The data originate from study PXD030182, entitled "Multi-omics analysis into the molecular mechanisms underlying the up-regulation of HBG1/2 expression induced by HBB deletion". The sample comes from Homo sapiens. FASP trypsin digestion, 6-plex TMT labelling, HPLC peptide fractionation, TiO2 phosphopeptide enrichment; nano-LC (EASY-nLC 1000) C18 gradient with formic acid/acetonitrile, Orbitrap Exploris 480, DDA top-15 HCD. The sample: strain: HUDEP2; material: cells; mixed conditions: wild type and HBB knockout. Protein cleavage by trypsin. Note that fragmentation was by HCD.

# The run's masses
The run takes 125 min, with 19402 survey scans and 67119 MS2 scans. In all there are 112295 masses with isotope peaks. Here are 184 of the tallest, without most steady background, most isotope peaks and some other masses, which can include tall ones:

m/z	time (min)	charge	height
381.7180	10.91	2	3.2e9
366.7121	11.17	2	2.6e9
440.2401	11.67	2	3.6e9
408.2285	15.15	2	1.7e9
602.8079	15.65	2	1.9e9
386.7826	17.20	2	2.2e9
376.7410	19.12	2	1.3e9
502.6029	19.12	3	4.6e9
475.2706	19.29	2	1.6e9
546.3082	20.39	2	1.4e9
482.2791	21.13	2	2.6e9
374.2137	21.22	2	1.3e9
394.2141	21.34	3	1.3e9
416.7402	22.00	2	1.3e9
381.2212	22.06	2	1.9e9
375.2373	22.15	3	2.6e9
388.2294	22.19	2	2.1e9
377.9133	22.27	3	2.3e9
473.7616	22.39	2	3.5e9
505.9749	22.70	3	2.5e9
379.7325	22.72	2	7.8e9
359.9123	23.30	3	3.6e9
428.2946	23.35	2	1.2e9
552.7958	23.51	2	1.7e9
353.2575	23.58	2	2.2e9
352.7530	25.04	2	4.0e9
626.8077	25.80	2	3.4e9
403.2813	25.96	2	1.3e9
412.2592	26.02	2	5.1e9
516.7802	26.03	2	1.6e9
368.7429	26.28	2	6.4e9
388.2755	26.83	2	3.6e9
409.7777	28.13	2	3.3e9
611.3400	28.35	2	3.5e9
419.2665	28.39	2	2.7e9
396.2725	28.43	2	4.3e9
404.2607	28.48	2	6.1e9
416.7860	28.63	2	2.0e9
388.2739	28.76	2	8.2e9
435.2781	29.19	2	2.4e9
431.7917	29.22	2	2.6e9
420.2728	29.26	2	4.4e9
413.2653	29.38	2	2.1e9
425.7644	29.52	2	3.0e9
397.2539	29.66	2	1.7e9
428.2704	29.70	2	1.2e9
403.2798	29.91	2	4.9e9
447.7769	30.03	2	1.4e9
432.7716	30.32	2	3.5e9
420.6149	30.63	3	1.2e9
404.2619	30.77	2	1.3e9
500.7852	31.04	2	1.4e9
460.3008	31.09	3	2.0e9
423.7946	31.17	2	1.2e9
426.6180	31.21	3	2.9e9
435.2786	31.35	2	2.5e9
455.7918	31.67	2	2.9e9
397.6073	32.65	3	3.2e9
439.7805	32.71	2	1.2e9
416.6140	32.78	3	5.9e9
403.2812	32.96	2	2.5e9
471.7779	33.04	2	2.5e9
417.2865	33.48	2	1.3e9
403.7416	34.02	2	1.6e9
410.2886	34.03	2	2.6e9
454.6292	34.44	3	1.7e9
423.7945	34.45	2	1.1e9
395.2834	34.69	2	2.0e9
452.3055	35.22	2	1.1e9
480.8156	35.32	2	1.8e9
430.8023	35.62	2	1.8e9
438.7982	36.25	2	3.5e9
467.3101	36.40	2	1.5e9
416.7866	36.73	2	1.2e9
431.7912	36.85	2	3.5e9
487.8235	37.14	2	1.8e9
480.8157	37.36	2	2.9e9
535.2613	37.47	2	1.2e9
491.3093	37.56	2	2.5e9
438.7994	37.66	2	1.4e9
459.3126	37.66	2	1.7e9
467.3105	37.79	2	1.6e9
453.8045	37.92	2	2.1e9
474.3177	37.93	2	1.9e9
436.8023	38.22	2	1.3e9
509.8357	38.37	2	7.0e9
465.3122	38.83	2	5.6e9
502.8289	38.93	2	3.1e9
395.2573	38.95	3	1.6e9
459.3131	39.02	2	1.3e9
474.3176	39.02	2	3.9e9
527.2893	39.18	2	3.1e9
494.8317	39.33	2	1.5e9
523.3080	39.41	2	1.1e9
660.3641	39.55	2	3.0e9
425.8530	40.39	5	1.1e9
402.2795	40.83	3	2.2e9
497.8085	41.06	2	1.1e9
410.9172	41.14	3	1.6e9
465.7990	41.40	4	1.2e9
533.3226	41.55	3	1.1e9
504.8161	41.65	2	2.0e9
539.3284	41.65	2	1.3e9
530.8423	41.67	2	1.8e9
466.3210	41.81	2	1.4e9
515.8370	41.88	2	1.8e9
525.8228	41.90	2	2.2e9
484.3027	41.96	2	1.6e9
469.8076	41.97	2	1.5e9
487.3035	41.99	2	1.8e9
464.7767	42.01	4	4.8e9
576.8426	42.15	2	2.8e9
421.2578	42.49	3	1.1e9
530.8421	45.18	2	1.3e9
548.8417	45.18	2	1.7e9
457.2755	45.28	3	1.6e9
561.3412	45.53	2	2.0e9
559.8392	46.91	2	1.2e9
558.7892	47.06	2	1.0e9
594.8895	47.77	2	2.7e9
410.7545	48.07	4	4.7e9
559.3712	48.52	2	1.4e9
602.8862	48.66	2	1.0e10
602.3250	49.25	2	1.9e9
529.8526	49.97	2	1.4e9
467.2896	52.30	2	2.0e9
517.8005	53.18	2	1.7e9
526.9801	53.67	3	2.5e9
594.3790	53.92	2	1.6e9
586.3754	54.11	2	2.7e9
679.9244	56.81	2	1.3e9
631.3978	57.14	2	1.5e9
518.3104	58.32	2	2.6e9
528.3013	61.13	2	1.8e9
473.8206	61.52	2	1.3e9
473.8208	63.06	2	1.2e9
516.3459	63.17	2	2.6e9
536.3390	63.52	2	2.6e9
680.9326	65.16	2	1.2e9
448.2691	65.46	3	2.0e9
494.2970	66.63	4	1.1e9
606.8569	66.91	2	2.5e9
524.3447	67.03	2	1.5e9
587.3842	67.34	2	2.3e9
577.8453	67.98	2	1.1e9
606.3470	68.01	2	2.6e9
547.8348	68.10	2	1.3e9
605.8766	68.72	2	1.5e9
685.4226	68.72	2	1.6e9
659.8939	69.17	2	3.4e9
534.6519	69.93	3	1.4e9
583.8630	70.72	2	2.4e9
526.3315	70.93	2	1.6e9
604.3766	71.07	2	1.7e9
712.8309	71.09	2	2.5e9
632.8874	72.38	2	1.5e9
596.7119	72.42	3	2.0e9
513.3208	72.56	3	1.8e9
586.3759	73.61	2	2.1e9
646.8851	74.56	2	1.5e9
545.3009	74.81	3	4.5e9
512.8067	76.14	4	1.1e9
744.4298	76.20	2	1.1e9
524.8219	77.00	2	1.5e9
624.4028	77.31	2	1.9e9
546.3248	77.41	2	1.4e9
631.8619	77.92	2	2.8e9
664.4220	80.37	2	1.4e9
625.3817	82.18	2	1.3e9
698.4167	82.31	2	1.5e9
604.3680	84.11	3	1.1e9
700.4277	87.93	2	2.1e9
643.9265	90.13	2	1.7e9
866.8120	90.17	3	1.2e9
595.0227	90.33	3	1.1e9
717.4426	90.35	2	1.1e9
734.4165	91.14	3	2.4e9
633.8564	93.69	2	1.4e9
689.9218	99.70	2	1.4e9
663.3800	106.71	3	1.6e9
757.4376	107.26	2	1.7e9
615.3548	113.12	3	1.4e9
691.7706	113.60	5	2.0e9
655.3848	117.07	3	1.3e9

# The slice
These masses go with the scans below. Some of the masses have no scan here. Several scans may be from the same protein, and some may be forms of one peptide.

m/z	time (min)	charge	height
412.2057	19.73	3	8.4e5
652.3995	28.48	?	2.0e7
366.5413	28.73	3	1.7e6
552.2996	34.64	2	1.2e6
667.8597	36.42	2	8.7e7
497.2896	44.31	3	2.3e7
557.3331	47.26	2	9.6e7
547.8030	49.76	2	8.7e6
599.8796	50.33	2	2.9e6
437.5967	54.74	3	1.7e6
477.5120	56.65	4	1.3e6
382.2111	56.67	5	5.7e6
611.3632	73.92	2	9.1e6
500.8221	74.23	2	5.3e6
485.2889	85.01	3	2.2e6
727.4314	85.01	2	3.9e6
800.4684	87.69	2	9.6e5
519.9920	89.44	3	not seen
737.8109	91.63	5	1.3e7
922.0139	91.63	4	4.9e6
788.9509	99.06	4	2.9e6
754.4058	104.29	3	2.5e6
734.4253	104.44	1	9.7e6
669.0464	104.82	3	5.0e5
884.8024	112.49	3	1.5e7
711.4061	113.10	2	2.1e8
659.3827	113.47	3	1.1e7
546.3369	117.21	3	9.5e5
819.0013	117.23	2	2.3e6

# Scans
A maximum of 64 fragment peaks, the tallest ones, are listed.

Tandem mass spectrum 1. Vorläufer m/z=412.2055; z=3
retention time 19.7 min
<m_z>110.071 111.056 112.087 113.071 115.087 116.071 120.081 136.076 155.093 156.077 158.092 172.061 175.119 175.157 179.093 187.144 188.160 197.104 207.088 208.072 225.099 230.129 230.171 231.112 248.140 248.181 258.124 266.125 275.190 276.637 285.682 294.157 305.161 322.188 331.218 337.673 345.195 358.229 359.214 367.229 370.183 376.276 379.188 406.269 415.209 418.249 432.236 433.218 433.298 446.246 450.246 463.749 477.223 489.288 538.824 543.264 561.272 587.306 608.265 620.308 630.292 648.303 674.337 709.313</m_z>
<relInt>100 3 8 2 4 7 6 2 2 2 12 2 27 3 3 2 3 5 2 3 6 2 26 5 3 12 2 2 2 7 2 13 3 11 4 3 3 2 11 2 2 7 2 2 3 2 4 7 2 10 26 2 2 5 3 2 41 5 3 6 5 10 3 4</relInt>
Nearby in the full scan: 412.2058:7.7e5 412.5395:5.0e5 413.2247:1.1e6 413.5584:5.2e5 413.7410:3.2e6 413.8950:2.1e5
Proposed peptide: [TMT6plex]-ESDSHQFR
How sure: 99%
Protein: Chaperone Ric-8B (RIC8B, Q9NVN3)
Ions assigned:
175.119 → y1
322.188 → y2
450.246 → y3
587.306 → y4
294.157 → y4++
674.337 → y5
337.673 → y5++
359.214 → b1
446.246 → b2
561.272 → b3
648.303 → b4
158.092 → y1-NH3
305.161 → y2-NH3
432.236 → y3-H2O
433.218 → y3-NH3
543.264 → b3-H2O
630.292 → b4-H2O
331.218 → a1
418.249 → a2
620.308 → a4
197.104 → internal-SH-CO
207.088 → internal-SH-H2O
225.099 → internal-SH
266.125 → internal-HQ
110.071 → imm. H
112.087 → imm. R-NH3
120.081 → imm. F
230.171 → intact tag

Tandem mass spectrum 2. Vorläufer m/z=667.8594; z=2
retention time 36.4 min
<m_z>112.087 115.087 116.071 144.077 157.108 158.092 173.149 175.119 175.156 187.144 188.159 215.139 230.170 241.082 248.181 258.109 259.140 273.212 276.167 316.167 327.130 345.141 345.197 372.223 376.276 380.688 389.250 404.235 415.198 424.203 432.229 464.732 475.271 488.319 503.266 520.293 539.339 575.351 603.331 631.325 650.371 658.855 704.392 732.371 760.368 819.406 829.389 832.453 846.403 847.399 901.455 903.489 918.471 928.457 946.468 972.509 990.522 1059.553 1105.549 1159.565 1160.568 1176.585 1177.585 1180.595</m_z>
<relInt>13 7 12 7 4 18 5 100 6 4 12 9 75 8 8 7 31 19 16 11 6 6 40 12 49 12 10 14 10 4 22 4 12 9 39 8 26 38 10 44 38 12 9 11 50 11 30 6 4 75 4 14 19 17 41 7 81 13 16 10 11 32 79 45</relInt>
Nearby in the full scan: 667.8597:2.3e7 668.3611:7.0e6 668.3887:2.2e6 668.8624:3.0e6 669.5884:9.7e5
Proposed peptide: [TMT6plex]-DSAQESVITR
How sure: 99%
Protein: Rab GTPase-activating protein 1-like (RABGAP1L, Q5R372)
Ions assigned:
175.119 → y1
276.167 → y2
389.250 → y3
488.319 → y4
575.351 → y5
704.392 → y6
832.453 → y7
903.489 → y8
990.522 → y9
345.197 → b1
432.229 → b2
503.266 → b3
631.325 → b4
760.368 → b5
847.399 → b6
946.468 → b7
1059.553 → b8
157.108 → y1-H2O
158.092 → y1-NH3
259.140 → y2-NH3
372.223 → y3-NH3
972.509 → y9-H2O
829.389 → b6-H2O
928.457 → b7-H2O
404.235 → a2
475.271 → a3
603.331 → a4
732.371 → a5
819.406 → a6
918.471 → a7
658.855 → prec-H2O++
187.144 → internal-IT-CO
215.139 → internal-IT
258.109 → internal-QE
327.130 → internal-QES-H2O
345.141 → internal-QES
112.087 → imm. R-NH3
230.170 → intact tag

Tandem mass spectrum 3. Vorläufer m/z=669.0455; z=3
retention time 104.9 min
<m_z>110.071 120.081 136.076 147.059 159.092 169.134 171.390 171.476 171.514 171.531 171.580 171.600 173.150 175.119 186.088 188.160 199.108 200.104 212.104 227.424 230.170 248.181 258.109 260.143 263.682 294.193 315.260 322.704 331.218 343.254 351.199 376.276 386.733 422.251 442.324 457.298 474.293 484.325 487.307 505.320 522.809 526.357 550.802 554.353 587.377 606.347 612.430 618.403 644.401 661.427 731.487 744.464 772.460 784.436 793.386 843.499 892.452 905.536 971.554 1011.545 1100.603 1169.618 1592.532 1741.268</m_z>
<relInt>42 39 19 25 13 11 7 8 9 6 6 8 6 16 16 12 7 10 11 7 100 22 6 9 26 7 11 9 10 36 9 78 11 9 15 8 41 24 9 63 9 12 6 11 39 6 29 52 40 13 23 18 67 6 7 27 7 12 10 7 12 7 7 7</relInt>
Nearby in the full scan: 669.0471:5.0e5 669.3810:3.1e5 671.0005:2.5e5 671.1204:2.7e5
Proposed peptide: [+229.1629]-LMLGQAQEC[+71.0371]LLEK[+229.1629]
How sure: 90%
Protein: Tyrosine-protein phosphatase non-receptor type 23 (PTPN23, Q9H3S7)
Ions assigned:
376.276 → y1
505.320 → y2
618.403 → y3
731.487 → y4
905.536 → y5
343.254 → b1
474.293 → b2
587.377 → b3
644.401 → b4
772.460 → b5
843.499 → b6
971.554 → b7
1100.603 → b8
487.307 → y2-H2O
315.260 → a1
744.464 → a5
186.088 → internal-GQ
200.104 → internal-QA
258.109 → internal-QE
230.170 → intact tag

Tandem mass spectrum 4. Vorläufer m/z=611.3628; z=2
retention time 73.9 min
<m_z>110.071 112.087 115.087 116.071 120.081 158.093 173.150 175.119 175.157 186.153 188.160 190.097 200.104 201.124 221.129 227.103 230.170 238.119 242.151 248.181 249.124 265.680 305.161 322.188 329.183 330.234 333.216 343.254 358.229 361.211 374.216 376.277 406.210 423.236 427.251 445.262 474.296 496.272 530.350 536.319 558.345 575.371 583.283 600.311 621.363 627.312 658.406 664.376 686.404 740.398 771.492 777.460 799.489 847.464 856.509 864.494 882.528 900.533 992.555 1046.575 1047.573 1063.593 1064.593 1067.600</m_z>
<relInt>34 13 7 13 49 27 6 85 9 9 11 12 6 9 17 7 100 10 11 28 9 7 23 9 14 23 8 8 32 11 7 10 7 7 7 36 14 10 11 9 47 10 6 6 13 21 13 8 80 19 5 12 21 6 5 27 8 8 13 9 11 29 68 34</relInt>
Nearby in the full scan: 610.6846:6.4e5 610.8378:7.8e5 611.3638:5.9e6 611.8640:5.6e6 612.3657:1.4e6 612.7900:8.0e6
Proposed peptide: [TMT6plex]-QSLQLTFR
How sure: 99%
Protein: Zinc finger ZZ-type and EF-hand domain-containing protein 1 (ZZEF1, O43149)
Ions assigned:
175.119 → y1
322.188 → y2
423.236 → y3
536.319 → y4
664.376 → y5
777.460 → y6
864.494 → y7
358.229 → b1
445.262 → b2
558.345 → b3
686.404 → b4
799.489 → b5
900.533 → b6
158.093 → y1-NH3
305.161 → y2-NH3
406.210 → y3-NH3
847.464 → y7-NH3
427.251 → b2-H2O
882.528 → b6-H2O
330.234 → a1
530.350 → a3
658.406 → a4
771.492 → a5
201.124 → internal-SL
221.129 → internal-TF-CO
242.151 → internal-LQ
249.124 → internal-TF
329.183 → internal-SLQ
112.087 → imm. R-NH3
120.081 → imm. F
230.170 → intact tag

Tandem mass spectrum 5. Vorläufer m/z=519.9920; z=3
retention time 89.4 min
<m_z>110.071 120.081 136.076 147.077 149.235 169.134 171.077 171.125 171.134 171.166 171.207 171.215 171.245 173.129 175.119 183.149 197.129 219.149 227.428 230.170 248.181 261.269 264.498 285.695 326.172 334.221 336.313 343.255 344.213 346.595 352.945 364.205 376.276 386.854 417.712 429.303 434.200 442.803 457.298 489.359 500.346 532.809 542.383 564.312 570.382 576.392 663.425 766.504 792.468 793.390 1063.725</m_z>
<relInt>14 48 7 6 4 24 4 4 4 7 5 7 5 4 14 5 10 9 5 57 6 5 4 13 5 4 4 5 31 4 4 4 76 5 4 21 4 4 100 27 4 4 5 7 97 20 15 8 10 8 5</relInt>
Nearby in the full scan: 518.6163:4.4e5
Proposed peptide: [TMT6plex]-NILPVESSLK[TMT6plex]
How sure: 99%
Protein: Myocardin-related transcription factor A (MRTFA, Q969V6)
Ions assigned:
376.276 → y1
489.359 → y2
576.392 → y3
663.425 → y4
792.468 → y5
344.213 → b1
457.298 → b2
570.382 → b3
766.504 → b5
429.303 → a2
542.383 → a3
169.134 → internal-PV-CO
197.129 → internal-PV
326.172 → internal-PVE
230.170 → intact tag

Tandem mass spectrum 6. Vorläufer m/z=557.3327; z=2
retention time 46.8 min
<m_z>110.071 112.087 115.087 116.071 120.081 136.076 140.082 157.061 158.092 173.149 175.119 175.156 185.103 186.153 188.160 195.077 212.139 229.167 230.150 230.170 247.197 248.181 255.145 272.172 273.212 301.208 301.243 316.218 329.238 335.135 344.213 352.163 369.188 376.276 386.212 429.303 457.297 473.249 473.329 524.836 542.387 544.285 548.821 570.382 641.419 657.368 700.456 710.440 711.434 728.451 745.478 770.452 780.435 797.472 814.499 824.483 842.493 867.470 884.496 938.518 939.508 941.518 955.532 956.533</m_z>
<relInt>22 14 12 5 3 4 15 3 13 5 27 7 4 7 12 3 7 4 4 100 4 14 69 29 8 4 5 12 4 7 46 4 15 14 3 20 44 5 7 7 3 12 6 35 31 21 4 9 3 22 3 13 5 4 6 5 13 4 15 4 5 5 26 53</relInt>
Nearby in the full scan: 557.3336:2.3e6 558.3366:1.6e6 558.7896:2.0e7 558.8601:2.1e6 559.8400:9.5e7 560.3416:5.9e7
Proposed peptide: [TMT6plex]-NILASNPR
How sure: 99%
Protein: Histone chaperone ASF1B (ASF1B, Q9NVP2) (or a close relative)
Ions assigned:
175.119 → y1
272.172 → y2
386.212 → y3
473.249 → y4
544.285 → y5
657.368 → y6
770.452 → y7
344.213 → b1
457.297 → b2
570.382 → b3
641.419 → b4
728.451 → b5
842.493 → b6
158.092 → y1-NH3
255.145 → y2-NH3
369.188 → y3-NH3
710.440 → b5-H2O
824.483 → b6-H2O
316.218 → a1
429.303 → a2
542.387 → a3
700.456 → a5
814.499 → a6
548.821 → prec-NH3++
112.087 → imm. R-NH3
230.170 → intact tag

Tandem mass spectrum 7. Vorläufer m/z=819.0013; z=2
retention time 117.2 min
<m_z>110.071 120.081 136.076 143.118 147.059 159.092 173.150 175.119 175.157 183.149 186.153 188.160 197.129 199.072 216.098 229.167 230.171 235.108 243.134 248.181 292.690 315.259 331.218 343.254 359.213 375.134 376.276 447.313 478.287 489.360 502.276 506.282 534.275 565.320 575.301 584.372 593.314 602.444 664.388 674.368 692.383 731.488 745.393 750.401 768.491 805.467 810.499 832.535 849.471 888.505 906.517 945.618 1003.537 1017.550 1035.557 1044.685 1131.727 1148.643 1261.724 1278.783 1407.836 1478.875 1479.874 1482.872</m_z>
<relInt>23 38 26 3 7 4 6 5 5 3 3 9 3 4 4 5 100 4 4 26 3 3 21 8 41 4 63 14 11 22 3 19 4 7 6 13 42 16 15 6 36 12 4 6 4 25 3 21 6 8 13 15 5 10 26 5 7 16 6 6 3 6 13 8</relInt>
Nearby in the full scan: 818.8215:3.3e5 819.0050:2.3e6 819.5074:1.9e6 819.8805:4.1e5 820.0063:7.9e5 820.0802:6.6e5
Proposed peptide: [TMT6plex]-EFSVLTELLK[TMT6plex]
How sure: 99%
Protein: Zinc finger ZZ-type and EF-hand domain-containing protein 1 (ZZEF1, O43149)
Ions assigned:
376.276 → y1
489.360 → y2
602.444 → y3
731.488 → y4
832.535 → y5
945.618 → y6
1044.685 → y7
1131.727 → y8
1278.783 → y9
359.213 → b1
506.282 → b2
593.314 → b3
692.383 → b4
805.467 → b5
906.517 → b6
1035.557 → b7
1148.643 → b8
1261.724 → b9
575.301 → b3-H2O
674.368 → b4-H2O
888.505 → b6-H2O
1017.550 → b7-H2O
331.218 → a1
478.287 → a2
565.320 → a3
664.388 → a4
235.108 → internal-FS
243.134 → internal-EL
120.081 → imm. F
230.171 → intact tag

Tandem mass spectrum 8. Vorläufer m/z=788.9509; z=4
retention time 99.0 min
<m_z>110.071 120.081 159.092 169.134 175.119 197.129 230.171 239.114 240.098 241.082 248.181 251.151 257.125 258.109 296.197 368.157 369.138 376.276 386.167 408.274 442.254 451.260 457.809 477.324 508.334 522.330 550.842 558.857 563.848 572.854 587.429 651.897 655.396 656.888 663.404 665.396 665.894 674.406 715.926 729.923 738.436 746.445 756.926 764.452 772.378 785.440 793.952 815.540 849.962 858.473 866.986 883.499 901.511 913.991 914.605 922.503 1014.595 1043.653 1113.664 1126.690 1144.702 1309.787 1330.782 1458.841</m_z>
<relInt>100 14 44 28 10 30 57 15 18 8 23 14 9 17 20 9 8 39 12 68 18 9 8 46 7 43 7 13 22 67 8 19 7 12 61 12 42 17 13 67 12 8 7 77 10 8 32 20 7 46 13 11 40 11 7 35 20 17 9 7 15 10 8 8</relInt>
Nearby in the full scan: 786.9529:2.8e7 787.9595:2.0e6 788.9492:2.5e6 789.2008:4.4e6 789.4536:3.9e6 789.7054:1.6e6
Proposed peptide: [TMT6plex]-K[TMT6plex]LDVETWQQEQPVVLHTWTK[TMT6plex]
How sure: 99%
Protein: Zinc finger ZZ-type and EF-hand domain-containing protein 1 (ZZEF1, O43149)
Ions assigned:
376.276 → y1
477.324 → y2
663.404 → y3
764.452 → y4
901.511 → y5
451.260 → y5++
1014.595 → y6
1113.664 → y7
1309.787 → y9
655.396 → y9++
587.429 → b1
815.540 → b3
408.274 → b3++
914.605 → b4
457.809 → b4++
1043.653 → b5
522.330 → b5++
1144.702 → b6
572.854 → b6++
1330.782 → b7
665.894 → b7++
1458.841 → b8
729.923 → b8++
793.952 → b9++
858.473 → b10++
922.503 → b11++
746.445 → y4-H2O
883.499 → y5-H2O
442.254 → y5-H2O++
1126.690 → b6-H2O
563.848 → b6-H2O++
656.888 → b7-H2O++
785.440 → b9-NH3++
849.962 → b10-NH3++
913.991 → b11-NH3++
169.134 → internal-PV-CO
197.129 → internal-PV
239.114 → internal-HT
240.098 → internal-QE-H2O
251.151 → internal-LH
257.125 → internal-QQ
258.109 → internal-QE
296.197 → internal-PVV
368.157 → internal-QQE-H2O
386.167 → internal-QQE
110.071 → imm. H
159.092 → imm. W
230.171 → intact tag

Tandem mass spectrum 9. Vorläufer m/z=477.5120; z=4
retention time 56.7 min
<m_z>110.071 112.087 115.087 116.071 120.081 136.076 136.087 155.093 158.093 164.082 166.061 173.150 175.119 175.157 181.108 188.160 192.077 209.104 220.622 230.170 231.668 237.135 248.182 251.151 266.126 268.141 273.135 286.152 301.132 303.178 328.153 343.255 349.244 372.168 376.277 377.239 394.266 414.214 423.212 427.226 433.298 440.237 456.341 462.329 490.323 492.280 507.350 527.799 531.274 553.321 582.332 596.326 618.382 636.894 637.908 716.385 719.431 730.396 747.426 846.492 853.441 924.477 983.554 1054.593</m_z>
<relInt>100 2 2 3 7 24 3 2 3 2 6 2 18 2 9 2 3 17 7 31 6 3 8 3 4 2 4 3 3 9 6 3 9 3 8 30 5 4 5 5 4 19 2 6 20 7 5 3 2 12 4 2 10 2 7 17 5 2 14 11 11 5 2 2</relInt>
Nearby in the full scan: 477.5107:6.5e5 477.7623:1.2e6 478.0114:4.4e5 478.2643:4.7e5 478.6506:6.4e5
Proposed peptide: [TMT6plex]-FIQEVHAHYLHQR
How sure: 99%
Protein: Tyrosine-protein phosphatase non-receptor type 23 (PTPN23, Q9H3S7)
Ions assigned:
175.119 → y1
303.178 → y2
440.237 → y3
220.622 → y3++
553.321 → y4
716.385 → y5
853.441 → y6
427.226 → y6++
924.477 → y7
531.274 → y8++
377.239 → b1
490.323 → b2
618.382 → b3
747.426 → b4
846.492 → b5
983.554 → b6
492.280 → b6++
1054.593 → b7
527.799 → b7++
596.326 → b8++
158.093 → y1-NH3
286.152 → y2-NH3
423.212 → y3-NH3
730.396 → b4-NH3
349.244 → a1
462.329 → a2
719.431 → a4
181.108 → internal-HA-CO
209.104 → internal-HA
237.135 → internal-VH
251.151 → internal-LH
266.126 → internal-HQ
273.135 → internal-HY-CO
301.132 → internal-HY
372.168 → internal-AHY
414.214 → internal-HYL
110.071 → imm. H
112.087 → imm. R-NH3
120.081 → imm. F
136.076 → imm. Y
230.170 → intact tag

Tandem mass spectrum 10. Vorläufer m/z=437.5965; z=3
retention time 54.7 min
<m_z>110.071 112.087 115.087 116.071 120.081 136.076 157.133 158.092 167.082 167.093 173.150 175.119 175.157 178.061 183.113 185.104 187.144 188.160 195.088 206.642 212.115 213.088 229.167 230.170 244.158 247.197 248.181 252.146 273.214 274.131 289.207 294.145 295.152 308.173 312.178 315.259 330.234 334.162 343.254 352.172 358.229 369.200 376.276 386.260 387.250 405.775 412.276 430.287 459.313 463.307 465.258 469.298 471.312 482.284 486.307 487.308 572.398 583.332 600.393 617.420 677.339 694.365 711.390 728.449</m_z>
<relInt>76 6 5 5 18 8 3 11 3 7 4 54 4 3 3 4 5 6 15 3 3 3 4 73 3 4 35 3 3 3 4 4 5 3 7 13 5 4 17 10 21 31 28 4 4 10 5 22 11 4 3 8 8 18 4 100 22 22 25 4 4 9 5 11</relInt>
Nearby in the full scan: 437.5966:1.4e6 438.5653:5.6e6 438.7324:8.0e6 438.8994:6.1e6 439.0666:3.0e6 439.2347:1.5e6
Proposed peptide: [TMT6plex]-ISGIQTIGHR
How sure: 99%
Protein: Splicing factor 3B subunit 3 (SF3B3, Q15393)
Ions assigned:
175.119 → y1
312.178 → y2
369.200 → y3
185.104 → y3++
482.284 → y4
583.332 → y5
711.390 → y6
343.254 → b1
430.287 → b2
487.308 → b3
600.393 → b4
728.449 → b5
158.092 → y1-NH3
295.152 → y2-NH3
352.172 → y3-NH3
465.258 → y4-NH3
694.365 → y6-NH3
412.276 → b2-H2O
469.298 → b3-H2O
315.259 → a1
459.313 → a3
572.398 → a4
167.093 → internal-GH-CO
195.088 → internal-GH
308.173 → internal-IGH
110.071 → imm. H
112.087 → imm. R-NH3
230.170 → intact tag

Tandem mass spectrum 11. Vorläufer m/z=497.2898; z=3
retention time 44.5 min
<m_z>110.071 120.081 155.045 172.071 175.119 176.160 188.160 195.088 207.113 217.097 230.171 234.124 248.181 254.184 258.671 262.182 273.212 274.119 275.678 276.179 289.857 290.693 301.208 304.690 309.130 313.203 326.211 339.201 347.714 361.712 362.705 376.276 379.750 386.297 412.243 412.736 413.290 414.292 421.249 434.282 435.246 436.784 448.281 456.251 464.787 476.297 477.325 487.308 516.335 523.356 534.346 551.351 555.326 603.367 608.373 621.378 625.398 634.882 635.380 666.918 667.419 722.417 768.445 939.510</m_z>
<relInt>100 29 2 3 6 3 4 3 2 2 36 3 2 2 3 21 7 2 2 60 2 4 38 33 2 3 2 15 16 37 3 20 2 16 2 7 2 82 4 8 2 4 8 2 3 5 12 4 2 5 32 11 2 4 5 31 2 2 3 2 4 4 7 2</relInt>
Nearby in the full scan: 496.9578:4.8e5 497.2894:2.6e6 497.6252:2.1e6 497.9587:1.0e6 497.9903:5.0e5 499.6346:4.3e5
Proposed peptide: [TMT6plex]-AIHGNFSGTK[TMT6plex]
How sure: 99%
Protein: Splicing factor 3B subunit 3 (SF3B3, Q15393)
Ions assigned:
376.276 → y1
477.325 → y2
534.346 → y3
621.378 → y4
768.445 → y5
939.510 → y7
301.208 → b1
414.292 → b2
551.351 → b3
276.179 → b3++
608.373 → b4
304.690 → b4++
722.417 → b5
361.712 → b5++
435.246 → b6++
516.335 → y3-H2O
258.671 → y3-H2O++
603.367 → y4-H2O
273.212 → a1
386.297 → a2
523.356 → a3
172.071 → internal-GN
195.088 → internal-HG
309.130 → internal-HGN
110.071 → imm. H
120.081 → imm. F
230.171 → intact tag

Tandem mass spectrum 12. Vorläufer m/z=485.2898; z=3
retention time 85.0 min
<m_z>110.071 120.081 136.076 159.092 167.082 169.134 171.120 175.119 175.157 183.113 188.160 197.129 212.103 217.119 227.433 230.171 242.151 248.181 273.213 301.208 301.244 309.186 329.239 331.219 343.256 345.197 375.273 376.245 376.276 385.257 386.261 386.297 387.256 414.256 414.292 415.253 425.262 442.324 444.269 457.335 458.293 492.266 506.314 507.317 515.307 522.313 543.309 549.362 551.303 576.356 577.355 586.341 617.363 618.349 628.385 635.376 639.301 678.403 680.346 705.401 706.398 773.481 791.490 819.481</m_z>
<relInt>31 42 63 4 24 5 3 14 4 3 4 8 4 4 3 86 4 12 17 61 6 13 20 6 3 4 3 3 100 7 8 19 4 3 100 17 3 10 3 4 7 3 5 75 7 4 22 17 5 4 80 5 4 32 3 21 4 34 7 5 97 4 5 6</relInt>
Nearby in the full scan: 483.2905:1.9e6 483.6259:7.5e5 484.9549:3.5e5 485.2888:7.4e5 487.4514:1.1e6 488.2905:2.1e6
Proposed peptide: [TMT6plex]-AIYELQMK[TMT6plex]
How sure: 99%
Protein: Zinc finger ZZ-type and EF-hand domain-containing protein 1 (ZZEF1, O43149)
Ions assigned:
376.276 → y1
507.317 → y2
635.376 → y3
301.208 → b1
414.292 → b2
577.355 → b3
706.398 → b4
819.481 → b5
617.363 → y3-H2O
618.349 → y3-NH3
273.213 → a1
386.297 → a2
549.362 → a3
678.403 → a4
791.490 → a5
242.151 → internal-LQ
136.076 → imm. Y
230.171 → intact tag

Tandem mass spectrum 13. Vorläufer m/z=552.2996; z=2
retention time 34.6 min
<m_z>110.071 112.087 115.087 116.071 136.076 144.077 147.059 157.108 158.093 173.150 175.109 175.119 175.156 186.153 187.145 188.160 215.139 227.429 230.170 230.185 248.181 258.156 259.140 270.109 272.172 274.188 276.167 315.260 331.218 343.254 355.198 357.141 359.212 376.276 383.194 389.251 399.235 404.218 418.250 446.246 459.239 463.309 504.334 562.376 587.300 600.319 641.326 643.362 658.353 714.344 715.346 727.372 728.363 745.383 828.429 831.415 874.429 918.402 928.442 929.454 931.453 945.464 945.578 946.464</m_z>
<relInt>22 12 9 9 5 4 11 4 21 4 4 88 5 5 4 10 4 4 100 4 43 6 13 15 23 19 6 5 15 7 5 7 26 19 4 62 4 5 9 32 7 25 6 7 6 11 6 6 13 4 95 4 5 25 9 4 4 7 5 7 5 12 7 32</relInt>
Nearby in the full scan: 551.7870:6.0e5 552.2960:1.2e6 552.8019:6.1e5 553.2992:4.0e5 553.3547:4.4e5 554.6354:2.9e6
Proposed peptide: [TMT6plex]-ESPGDLTR
How sure: 99%
Protein: Zinc finger ZZ-type and EF-hand domain-containing protein 1 (ZZEF1, O43149)
Ions assigned:
175.119 → y1
276.167 → y2
389.251 → y3
658.353 → y6
745.383 → y7
359.212 → b1
446.246 → b2
600.319 → b4
715.346 → b5
828.429 → b6
157.108 → y1-H2O
158.093 → y1-NH3
258.156 → y2-H2O
259.140 → y2-NH3
641.326 → y6-NH3
727.372 → y7-H2O
728.363 → y7-NH3
331.218 → a1
418.250 → a2
187.145 → internal-LT-CO
215.139 → internal-LT
270.109 → internal-PGD
357.141 → internal-SPGD
383.194 → internal-PGDL
112.087 → imm. R-NH3
230.170 → intact tag

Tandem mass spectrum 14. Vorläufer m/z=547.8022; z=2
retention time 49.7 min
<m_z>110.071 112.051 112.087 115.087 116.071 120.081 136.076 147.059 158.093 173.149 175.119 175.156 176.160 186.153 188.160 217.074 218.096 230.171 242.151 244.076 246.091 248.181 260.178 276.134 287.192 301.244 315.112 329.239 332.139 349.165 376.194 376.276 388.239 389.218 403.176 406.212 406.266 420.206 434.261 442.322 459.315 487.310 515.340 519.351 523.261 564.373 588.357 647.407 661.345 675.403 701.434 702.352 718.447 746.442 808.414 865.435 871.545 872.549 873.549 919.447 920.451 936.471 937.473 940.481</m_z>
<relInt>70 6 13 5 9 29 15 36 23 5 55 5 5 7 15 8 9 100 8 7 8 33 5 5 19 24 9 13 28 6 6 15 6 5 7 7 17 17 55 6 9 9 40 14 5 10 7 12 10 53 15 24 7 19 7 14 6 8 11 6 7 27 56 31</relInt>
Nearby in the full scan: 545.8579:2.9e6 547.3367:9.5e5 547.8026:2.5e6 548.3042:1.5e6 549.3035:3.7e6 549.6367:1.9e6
Proposed peptide: [+229.1629]-GFIQAC[+71.0371]R
How sure: 90%
Protein: Zinc finger ZZ-type and EF-hand domain-containing protein 1 (ZZEF1, O43149)
Ions assigned:
175.119 → y1
349.165 → y2
420.206 → y3
661.345 → y5
808.414 → y6
287.192 → b1
434.261 → b2
675.403 → b4
746.442 → b5
158.093 → y1-NH3
332.139 → y2-NH3
403.176 → y3-NH3
406.266 → a2
519.351 → a3
647.407 → a4
718.447 → a5
389.218 → internal-FIQ
112.087 → imm. R-NH3
120.081 → imm. F
230.171 → intact tag

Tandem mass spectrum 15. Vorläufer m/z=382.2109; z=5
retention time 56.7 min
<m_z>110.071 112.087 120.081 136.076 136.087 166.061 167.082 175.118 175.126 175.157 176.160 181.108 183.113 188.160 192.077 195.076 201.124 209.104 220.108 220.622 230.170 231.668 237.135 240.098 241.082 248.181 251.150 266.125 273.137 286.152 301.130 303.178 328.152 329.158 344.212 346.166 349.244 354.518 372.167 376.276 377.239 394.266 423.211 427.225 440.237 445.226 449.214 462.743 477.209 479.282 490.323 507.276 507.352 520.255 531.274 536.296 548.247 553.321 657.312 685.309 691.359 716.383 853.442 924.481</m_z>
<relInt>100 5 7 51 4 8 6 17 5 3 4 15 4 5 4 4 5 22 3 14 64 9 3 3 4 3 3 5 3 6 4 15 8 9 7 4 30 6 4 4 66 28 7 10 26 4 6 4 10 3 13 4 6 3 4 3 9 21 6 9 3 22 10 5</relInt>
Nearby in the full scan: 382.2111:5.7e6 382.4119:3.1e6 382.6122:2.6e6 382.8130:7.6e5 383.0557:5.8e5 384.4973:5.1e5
Same neutral mass as scan 9, in a different charge state and at about the same time. The peaks in common include that scan's y3, y3++, y4, y5, y6, y6++, y7 and y8++.
Proposed peptide: [TMT6plex]-FIQEVHAHYLHQR
How sure: 99%
Protein: Tyrosine-protein phosphatase non-receptor type 23 (PTPN23, Q9H3S7)
Ions assigned:
175.118 → y1
303.178 → y2
440.237 → y3
220.622 → y3++
553.321 → y4
716.383 → y5
853.442 → y6
427.225 → y6++
924.481 → y7
462.743 → y7++
531.274 → y8++
354.518 → y8+++
377.239 → b1
490.323 → b2
286.152 → y2-NH3
423.211 → y3-NH3
536.296 → y4-NH3
349.244 → a1
181.108 → internal-HA-CO
209.104 → internal-HA
237.135 → internal-VH
251.150 → internal-LH
266.125 → internal-HQ
273.137 → internal-HY-CO
301.130 → internal-HY
372.167 → internal-AHY
110.071 → imm. H
112.087 → imm. R-NH3
120.081 → imm. F
136.076 → imm. Y
230.170 → intact tag

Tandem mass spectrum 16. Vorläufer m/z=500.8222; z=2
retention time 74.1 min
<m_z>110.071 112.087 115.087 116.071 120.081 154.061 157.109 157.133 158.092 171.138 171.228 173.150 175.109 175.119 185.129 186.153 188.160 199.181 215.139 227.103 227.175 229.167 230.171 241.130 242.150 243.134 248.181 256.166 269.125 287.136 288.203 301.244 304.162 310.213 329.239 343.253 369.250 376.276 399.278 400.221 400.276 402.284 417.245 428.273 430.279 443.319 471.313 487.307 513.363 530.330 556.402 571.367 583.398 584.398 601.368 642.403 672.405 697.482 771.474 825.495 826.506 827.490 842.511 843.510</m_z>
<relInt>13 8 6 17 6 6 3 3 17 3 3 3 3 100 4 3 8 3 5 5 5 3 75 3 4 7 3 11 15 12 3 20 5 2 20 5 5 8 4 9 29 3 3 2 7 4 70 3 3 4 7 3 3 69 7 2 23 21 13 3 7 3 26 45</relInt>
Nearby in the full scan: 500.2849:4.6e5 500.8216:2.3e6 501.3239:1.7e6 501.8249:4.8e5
Proposed peptide: [TMT6plex]-VAALLER
How sure: 99%
Protein: Tyrosine-protein phosphatase non-receptor type 23 (PTPN23, Q9H3S7)
Ions assigned:
175.119 → y1
304.162 → y2
417.245 → y3
530.330 → y4
601.368 → y5
672.405 → y6
329.239 → b1
400.276 → b2
471.313 → b3
584.398 → b4
697.482 → b5
157.109 → y1-H2O
158.092 → y1-NH3
287.136 → y2-NH3
400.221 → y3-NH3
301.244 → a1
443.319 → a3
556.402 → a4
157.133 → internal-AL-CO
185.129 → internal-AL
199.181 → internal-LL-CO
215.139 → internal-LE-CO
227.175 → internal-LL
243.134 → internal-LE
256.166 → internal-AAL
369.250 → internal-AALL
112.087 → imm. R-NH3
230.171 → intact tag

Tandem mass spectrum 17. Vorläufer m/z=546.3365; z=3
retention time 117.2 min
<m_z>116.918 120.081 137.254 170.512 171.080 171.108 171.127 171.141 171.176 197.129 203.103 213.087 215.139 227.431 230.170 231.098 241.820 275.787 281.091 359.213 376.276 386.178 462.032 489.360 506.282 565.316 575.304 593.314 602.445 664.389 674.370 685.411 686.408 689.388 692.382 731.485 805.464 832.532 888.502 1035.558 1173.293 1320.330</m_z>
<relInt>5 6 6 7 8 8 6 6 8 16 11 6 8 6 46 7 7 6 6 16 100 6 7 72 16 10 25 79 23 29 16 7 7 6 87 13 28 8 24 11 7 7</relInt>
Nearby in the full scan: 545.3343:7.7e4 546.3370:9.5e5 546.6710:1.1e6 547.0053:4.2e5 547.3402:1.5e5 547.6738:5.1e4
The same neutral mass as scan 7, at another charge and at about the same time. The peaks in common include scan 7's b4, b5, b7, y1, y2, y3, y4 and y5.
Proposed peptide: [TMT6plex]-EFSVLTELLK[TMT6plex]
How sure: 99%
Protein: Zinc finger ZZ-type and EF-hand domain-containing protein 1 (ZZEF1, O43149)
Ions assigned:
376.276 → y1
489.360 → y2
602.445 → y3
731.485 → y4
832.532 → y5
359.213 → b1
506.282 → b2
593.314 → b3
692.382 → b4
805.464 → b5
1035.558 → b7
575.304 → b3-H2O
674.370 → b4-H2O
888.502 → b6-H2O
565.316 → a3
664.389 → a4
197.129 → internal-LT-H2O
203.103 → internal-TE-CO
213.087 → internal-TE-H2O
215.139 → internal-LT
231.098 → internal-TE
120.081 → imm. F
230.170 → intact tag

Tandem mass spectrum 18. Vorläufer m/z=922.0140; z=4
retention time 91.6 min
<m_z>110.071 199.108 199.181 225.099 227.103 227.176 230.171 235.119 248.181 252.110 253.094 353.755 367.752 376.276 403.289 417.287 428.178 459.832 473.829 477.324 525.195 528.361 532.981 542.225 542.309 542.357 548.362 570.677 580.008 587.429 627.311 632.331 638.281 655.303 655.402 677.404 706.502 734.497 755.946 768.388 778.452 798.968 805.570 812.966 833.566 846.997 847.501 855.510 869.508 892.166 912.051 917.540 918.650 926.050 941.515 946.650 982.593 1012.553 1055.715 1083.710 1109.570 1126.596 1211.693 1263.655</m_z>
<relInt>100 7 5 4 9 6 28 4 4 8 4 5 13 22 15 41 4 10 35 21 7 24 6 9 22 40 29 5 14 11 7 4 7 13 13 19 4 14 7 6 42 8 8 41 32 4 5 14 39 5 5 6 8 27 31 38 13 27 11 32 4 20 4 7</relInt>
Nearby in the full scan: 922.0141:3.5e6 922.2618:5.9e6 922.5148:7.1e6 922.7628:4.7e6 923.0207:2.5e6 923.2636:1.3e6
Proposed peptide: [TMT6plex]-K[TMT6plex]FVIHPESNNLIIIETDHNAYTEATK[TMT6plex]
How sure: 99%
Protein: Splicing factor 3B subunit 3 (SF3B3, Q15393)
Ions assigned:
376.276 → y1
477.324 → y2
548.362 → y3
677.404 → y4
778.452 → y5
941.515 → y6
1012.553 → y7
1126.596 → y8
1263.655 → y9
632.331 → y9++
587.429 → b1
734.497 → b2
367.752 → b2++
833.566 → b3
417.287 → b3++
946.650 → b4
473.829 → b4++
1083.710 → b5
542.357 → b5++
655.402 → b7++
755.946 → b9++
812.966 → b10++
542.309 → b10+++
869.508 → b11++
580.008 → b11+++
926.050 → b12++
982.593 → b13++
1211.693 → b17++
1109.570 → y8-NH3
917.540 → b12-NH3++
706.502 → a2
805.570 → a3
918.650 → a4
1055.715 → a5
199.108 → internal-PE-CO
199.181 → internal-LI-CO
225.099 → internal-DH-CO
227.103 → internal-PE
227.176 → internal-LI
235.119 → internal-HP
252.110 → internal-HN
253.094 → internal-DH
428.178 → internal-PESN
542.225 → internal-PESNN
655.303 → internal-PESNNL
110.071 → imm. H
230.171 → intact tag

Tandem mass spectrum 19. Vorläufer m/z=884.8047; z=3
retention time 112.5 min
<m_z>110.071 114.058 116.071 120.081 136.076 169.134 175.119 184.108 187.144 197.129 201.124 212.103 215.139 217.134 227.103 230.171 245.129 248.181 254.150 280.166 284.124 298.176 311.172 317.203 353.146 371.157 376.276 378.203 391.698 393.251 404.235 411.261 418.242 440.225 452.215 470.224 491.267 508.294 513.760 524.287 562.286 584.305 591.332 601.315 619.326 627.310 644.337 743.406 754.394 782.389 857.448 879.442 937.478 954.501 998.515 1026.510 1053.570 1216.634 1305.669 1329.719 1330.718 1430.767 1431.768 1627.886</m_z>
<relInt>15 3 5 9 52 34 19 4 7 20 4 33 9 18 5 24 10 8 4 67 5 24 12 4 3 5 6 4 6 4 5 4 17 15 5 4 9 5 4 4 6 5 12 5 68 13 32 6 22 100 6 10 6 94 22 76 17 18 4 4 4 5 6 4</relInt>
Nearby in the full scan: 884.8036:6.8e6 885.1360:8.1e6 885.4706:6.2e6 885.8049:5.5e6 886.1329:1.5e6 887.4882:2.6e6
Proposed peptide: [TMT6plex]-SSSQYPFPVTLYVPNVPEGSVR
How sure: 99%
Protein: Rab GTPase-activating protein 1-like (RABGAP1L, Q5R372)
Ions assigned:
175.119 → y1
418.242 → y4
644.337 → y6
743.406 → y7
857.448 → y8
954.501 → y9
1053.570 → y10
1216.634 → y11
1329.719 → y12
1430.767 → y13
317.203 → b1
404.235 → b2
491.267 → b3
619.326 → b4
782.389 → b5
879.442 → b6
1026.510 → b7
627.310 → y6-NH3
937.478 → y9-NH3
601.315 → b4-H2O
1305.669 → b10-H2O
591.332 → a4
754.394 → a5
998.515 → a7
169.134 → internal-PV-CO
184.108 → internal-PN-CO
187.144 → internal-TL-CO
197.129 → internal-PV
201.124 → internal-VT
212.103 → internal-PN
215.139 → internal-TL
217.134 → internal-PF-CO
227.103 → internal-PE
245.129 → internal-PF
280.166 → internal-PVT-H2O
284.124 → internal-PEG
298.176 → internal-PVT
311.172 → internal-VPN
371.157 → internal-PEGS
378.203 → internal-TLY
411.261 → internal-PVTL
470.224 → internal-PEGSV
120.081 → imm. F
136.076 → imm. Y
230.171 → intact tag
1330.718 → y12 isotope
1431.768 → y13 isotope

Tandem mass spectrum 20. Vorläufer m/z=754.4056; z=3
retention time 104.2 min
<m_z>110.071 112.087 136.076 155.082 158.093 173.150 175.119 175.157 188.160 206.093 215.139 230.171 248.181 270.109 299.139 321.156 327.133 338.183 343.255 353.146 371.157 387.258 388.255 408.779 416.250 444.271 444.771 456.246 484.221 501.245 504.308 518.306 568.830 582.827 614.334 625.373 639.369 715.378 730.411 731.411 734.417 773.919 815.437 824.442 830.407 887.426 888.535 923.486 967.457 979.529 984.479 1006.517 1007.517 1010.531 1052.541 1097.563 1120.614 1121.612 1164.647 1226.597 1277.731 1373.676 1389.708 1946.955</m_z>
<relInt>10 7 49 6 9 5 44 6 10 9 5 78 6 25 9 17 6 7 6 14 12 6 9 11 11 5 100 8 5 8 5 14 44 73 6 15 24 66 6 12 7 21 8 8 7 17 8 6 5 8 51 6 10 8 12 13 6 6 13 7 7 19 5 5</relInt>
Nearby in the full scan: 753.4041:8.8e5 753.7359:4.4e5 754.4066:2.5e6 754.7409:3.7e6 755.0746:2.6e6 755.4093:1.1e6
Proposed peptide: [TMT6plex]-WK[TMT6plex]DFELPGDTLYYR
How sure: 99%
Protein: Zinc finger ZZ-type and EF-hand domain-containing protein 1 (ZZEF1, O43149)
Ions assigned:
175.119 → y1
338.183 → y2
501.245 → y3
614.334 → y4
715.378 → y5
830.407 → y6
887.426 → y7
984.479 → y8
1097.563 → y9
1226.597 → y10
1373.676 → y11
923.486 → y13++
416.250 → b1
387.258 → b2++
888.535 → b3
444.771 → b3++
518.306 → b4++
1164.647 → b5
582.827 → b5++
1277.731 → b6
639.369 → b6++
773.919 → b9++
824.442 → b10++
158.093 → y1-NH3
321.156 → y2-NH3
484.221 → y3-NH3
967.457 → y8-NH3
815.437 → b10-H2O++
388.255 → a1
155.082 → internal-PG
215.139 → internal-TL
270.109 → internal-PGD
299.139 → internal-YY-CO
327.133 → internal-YY
371.157 → internal-PGDT
112.087 → imm. R-NH3
136.076 → imm. Y
230.171 → intact tag

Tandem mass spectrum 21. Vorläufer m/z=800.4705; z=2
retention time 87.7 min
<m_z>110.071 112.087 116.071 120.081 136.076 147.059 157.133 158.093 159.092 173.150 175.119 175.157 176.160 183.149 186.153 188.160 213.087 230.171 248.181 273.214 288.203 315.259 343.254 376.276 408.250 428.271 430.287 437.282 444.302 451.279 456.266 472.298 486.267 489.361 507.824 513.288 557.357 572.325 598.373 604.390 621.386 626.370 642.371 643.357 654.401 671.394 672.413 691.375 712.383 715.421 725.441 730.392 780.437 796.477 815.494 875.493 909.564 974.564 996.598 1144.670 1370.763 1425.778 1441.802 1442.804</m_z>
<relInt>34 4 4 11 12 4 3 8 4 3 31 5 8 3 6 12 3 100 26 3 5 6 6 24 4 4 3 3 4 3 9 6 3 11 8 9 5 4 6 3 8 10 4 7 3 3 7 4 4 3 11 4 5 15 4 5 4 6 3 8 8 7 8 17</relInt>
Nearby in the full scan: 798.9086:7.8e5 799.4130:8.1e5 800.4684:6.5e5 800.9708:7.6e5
Proposed peptide: [TMT6plex]-PEGIVAISTNTLR
How sure: 99%
Protein: Splicing factor 3B subunit 3 (SF3B3, Q15393)
Ions assigned:
175.119 → y1
288.203 → y2
691.375 → y6
875.493 → y8
974.564 → y9
1144.670 → y11
456.266 → b2
513.288 → b3
626.370 → b4
725.441 → b5
796.477 → b6
909.564 → b7
996.598 → b8
158.093 → y1-NH3
486.267 → y4-NH3
428.271 → a2
598.373 → a4
112.087 → imm. R-NH3
230.171 → intact tag

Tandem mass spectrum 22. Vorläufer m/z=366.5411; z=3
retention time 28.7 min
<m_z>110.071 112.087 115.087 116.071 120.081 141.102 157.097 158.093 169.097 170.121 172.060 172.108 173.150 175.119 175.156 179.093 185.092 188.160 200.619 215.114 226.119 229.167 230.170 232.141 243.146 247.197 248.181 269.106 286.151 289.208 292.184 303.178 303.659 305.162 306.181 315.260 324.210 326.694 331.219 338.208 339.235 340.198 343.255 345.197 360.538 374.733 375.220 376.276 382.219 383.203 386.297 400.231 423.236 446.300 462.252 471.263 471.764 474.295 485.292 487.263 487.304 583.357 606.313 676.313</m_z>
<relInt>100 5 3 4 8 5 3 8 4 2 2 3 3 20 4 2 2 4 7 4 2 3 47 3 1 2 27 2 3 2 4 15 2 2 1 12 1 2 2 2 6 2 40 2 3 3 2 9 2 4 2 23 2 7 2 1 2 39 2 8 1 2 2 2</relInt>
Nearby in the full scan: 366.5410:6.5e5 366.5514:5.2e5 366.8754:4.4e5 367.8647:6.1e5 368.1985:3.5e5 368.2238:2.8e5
Proposed peptide: [TMT6plex]-LMHSPAGR
How sure: 99%
Protein: Regulator of G-protein signaling 19 (RGS19, P49795)
Ions assigned:
175.119 → y1
232.141 → y2
303.178 → y3
400.231 → y4
200.619 → y4++
487.263 → y5
343.255 → b1
474.295 → b2
306.181 → b3++
462.252 → b7++
158.093 → y1-NH3
215.114 → y2-NH3
286.151 → y3-NH3
382.219 → y4-H2O
383.203 → y4-NH3
606.313 → y6-H2O
303.659 → y6-H2O++
315.260 → a1
446.300 → a2
583.357 → a3
360.538 → prec-H2O+++
141.102 → internal-PA-CO
157.097 → internal-SP-CO
169.097 → internal-PA
185.092 → internal-SP
226.119 → internal-PAG
269.106 → internal-MH
110.071 → imm. H
112.087 → imm. R-NH3
230.170 → intact tag

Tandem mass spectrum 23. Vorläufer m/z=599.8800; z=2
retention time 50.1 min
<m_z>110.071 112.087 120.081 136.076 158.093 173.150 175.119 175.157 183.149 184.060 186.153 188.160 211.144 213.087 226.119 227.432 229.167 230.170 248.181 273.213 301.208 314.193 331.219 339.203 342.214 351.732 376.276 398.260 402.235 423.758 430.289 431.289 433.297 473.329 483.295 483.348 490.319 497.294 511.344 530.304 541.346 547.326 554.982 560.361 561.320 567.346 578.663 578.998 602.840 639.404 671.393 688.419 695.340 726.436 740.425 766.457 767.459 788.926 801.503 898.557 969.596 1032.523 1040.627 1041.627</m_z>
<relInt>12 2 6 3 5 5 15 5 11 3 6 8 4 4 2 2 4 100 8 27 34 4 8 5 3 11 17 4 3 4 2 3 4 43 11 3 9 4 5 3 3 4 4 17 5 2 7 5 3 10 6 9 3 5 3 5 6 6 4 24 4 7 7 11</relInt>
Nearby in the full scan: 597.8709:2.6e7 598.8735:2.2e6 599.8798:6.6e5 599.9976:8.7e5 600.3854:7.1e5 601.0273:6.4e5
Proposed peptide: [TMT6plex]-APIQSPK[TMT6plex]
How sure: 99%
Protein: Zinc finger ZZ-type and EF-hand domain-containing protein 1 (ZZEF1, O43149)
Ions assigned:
376.276 → y1
473.329 → y2
560.361 → y3
688.419 → y4
801.503 → y5
898.557 → y6
301.208 → b1
398.260 → b2
511.344 → b3
639.404 → b4
726.436 → b5
671.393 → y4-NH3
273.213 → a1
483.348 → a3
339.203 → internal-PIQ
230.170 → intact tag

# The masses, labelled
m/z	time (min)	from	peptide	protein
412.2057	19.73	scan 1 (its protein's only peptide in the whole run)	[TMT6plex]-ESDSHQFR	RIC8B (rests on one peptide)
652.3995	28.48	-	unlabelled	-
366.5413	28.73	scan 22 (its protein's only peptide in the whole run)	[TMT6plex]-LMHSPAGR	RGS19 (rests on one peptide)
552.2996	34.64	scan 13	[TMT6plex]-ESPGDLTR	ZZEF1
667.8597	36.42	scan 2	[TMT6plex]-DSAQESVITR	RABGAP1L
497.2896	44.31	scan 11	[TMT6plex]-AIHGNFSGTK[TMT6plex]	SF3B3
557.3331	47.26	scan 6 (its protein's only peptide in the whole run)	[TMT6plex]-NILASNPR	ASF1B (or a close relative) (rests on one peptide)
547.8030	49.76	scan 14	[+229.1629]-GFIQAC[+71.0371]R	ZZEF1
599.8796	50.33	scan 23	[TMT6plex]-APIQSPK[TMT6plex]	ZZEF1
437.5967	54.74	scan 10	[TMT6plex]-ISGIQTIGHR	SF3B3
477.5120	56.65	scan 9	[TMT6plex]-FIQEVHAHYLHQR	PTPN23
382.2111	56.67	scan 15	[TMT6plex]-FIQEVHAHYLHQR	PTPN23
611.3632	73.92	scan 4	[TMT6plex]-QSLQLTFR	ZZEF1
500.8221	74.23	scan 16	[TMT6plex]-VAALLER	PTPN23
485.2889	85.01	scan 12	[TMT6plex]-AIYELQMK[TMT6plex]	ZZEF1
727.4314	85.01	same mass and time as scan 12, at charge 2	[TMT6plex]-AIYELQMK[TMT6plex]	ZZEF1
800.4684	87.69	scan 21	[TMT6plex]-PEGIVAISTNTLR	SF3B3
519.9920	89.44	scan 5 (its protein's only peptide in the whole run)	[TMT6plex]-NILPVESSLK[TMT6plex]	MRTFA (rests on one peptide)
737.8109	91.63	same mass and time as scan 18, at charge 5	[TMT6plex]-K[TMT6plex]FVIHPESNNLIIIETDHNAYTEATK[TMT6plex]	SF3B3
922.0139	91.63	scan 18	[TMT6plex]-K[TMT6plex]FVIHPESNNLIIIETDHNAYTEATK[TMT6plex]	SF3B3
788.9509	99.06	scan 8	[TMT6plex]-K[TMT6plex]LDVETWQQEQPVVLHTWTK[TMT6plex]	ZZEF1
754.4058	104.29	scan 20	[TMT6plex]-WK[TMT6plex]DFELPGDTLYYR	ZZEF1
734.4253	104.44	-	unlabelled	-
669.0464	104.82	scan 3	[+229.1629]-LMLGQAQEC[+71.0371]LLEK[+229.1629]	PTPN23
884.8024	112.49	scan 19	[TMT6plex]-SSSQYPFPVTLYVPNVPEGSVR	RABGAP1L
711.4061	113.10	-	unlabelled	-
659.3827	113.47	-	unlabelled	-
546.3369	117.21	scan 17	[TMT6plex]-EFSVLTELLK[TMT6plex]	ZZEF1
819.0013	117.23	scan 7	[TMT6plex]-EFSVLTELLK[TMT6plex]	ZZEF1

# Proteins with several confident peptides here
- Scans 2 and 19: 2 peptides of Rab GTPase-activating protein 1-like (RABGAP1L, Q5R372). These scans cover residues 160-181 and 571-580 of its 815 residues.
- Scans 3, 9, 15 and 16: 3 peptides of Tyrosine-protein phosphatase non-receptor type 23 (PTPN23, Q9H3S7). These scans cover residues 180-192, 686-692 and 1370-1382 of its 1636 residues.
- Scans 4, 7, 8, 12, 13, 14, 17, 20 and 23: 8 peptides of Zinc finger ZZ-type and EF-hand domain-containing protein 1 (ZZEF1, O43149). These scans cover residues 232-239, 817-823, 891-898, 1057-1066, 1078-1097, 1313-1319, 2483-2490 and 2765-2778 of its 2961 residues.
- Scans 10, 11, 18 and 21: 4 peptides of Splicing factor 3B subunit 3 (SF3B3, Q15393). These scans cover residues 17-26, 751-763, 787-812 and 990-999 of its 1217 residues.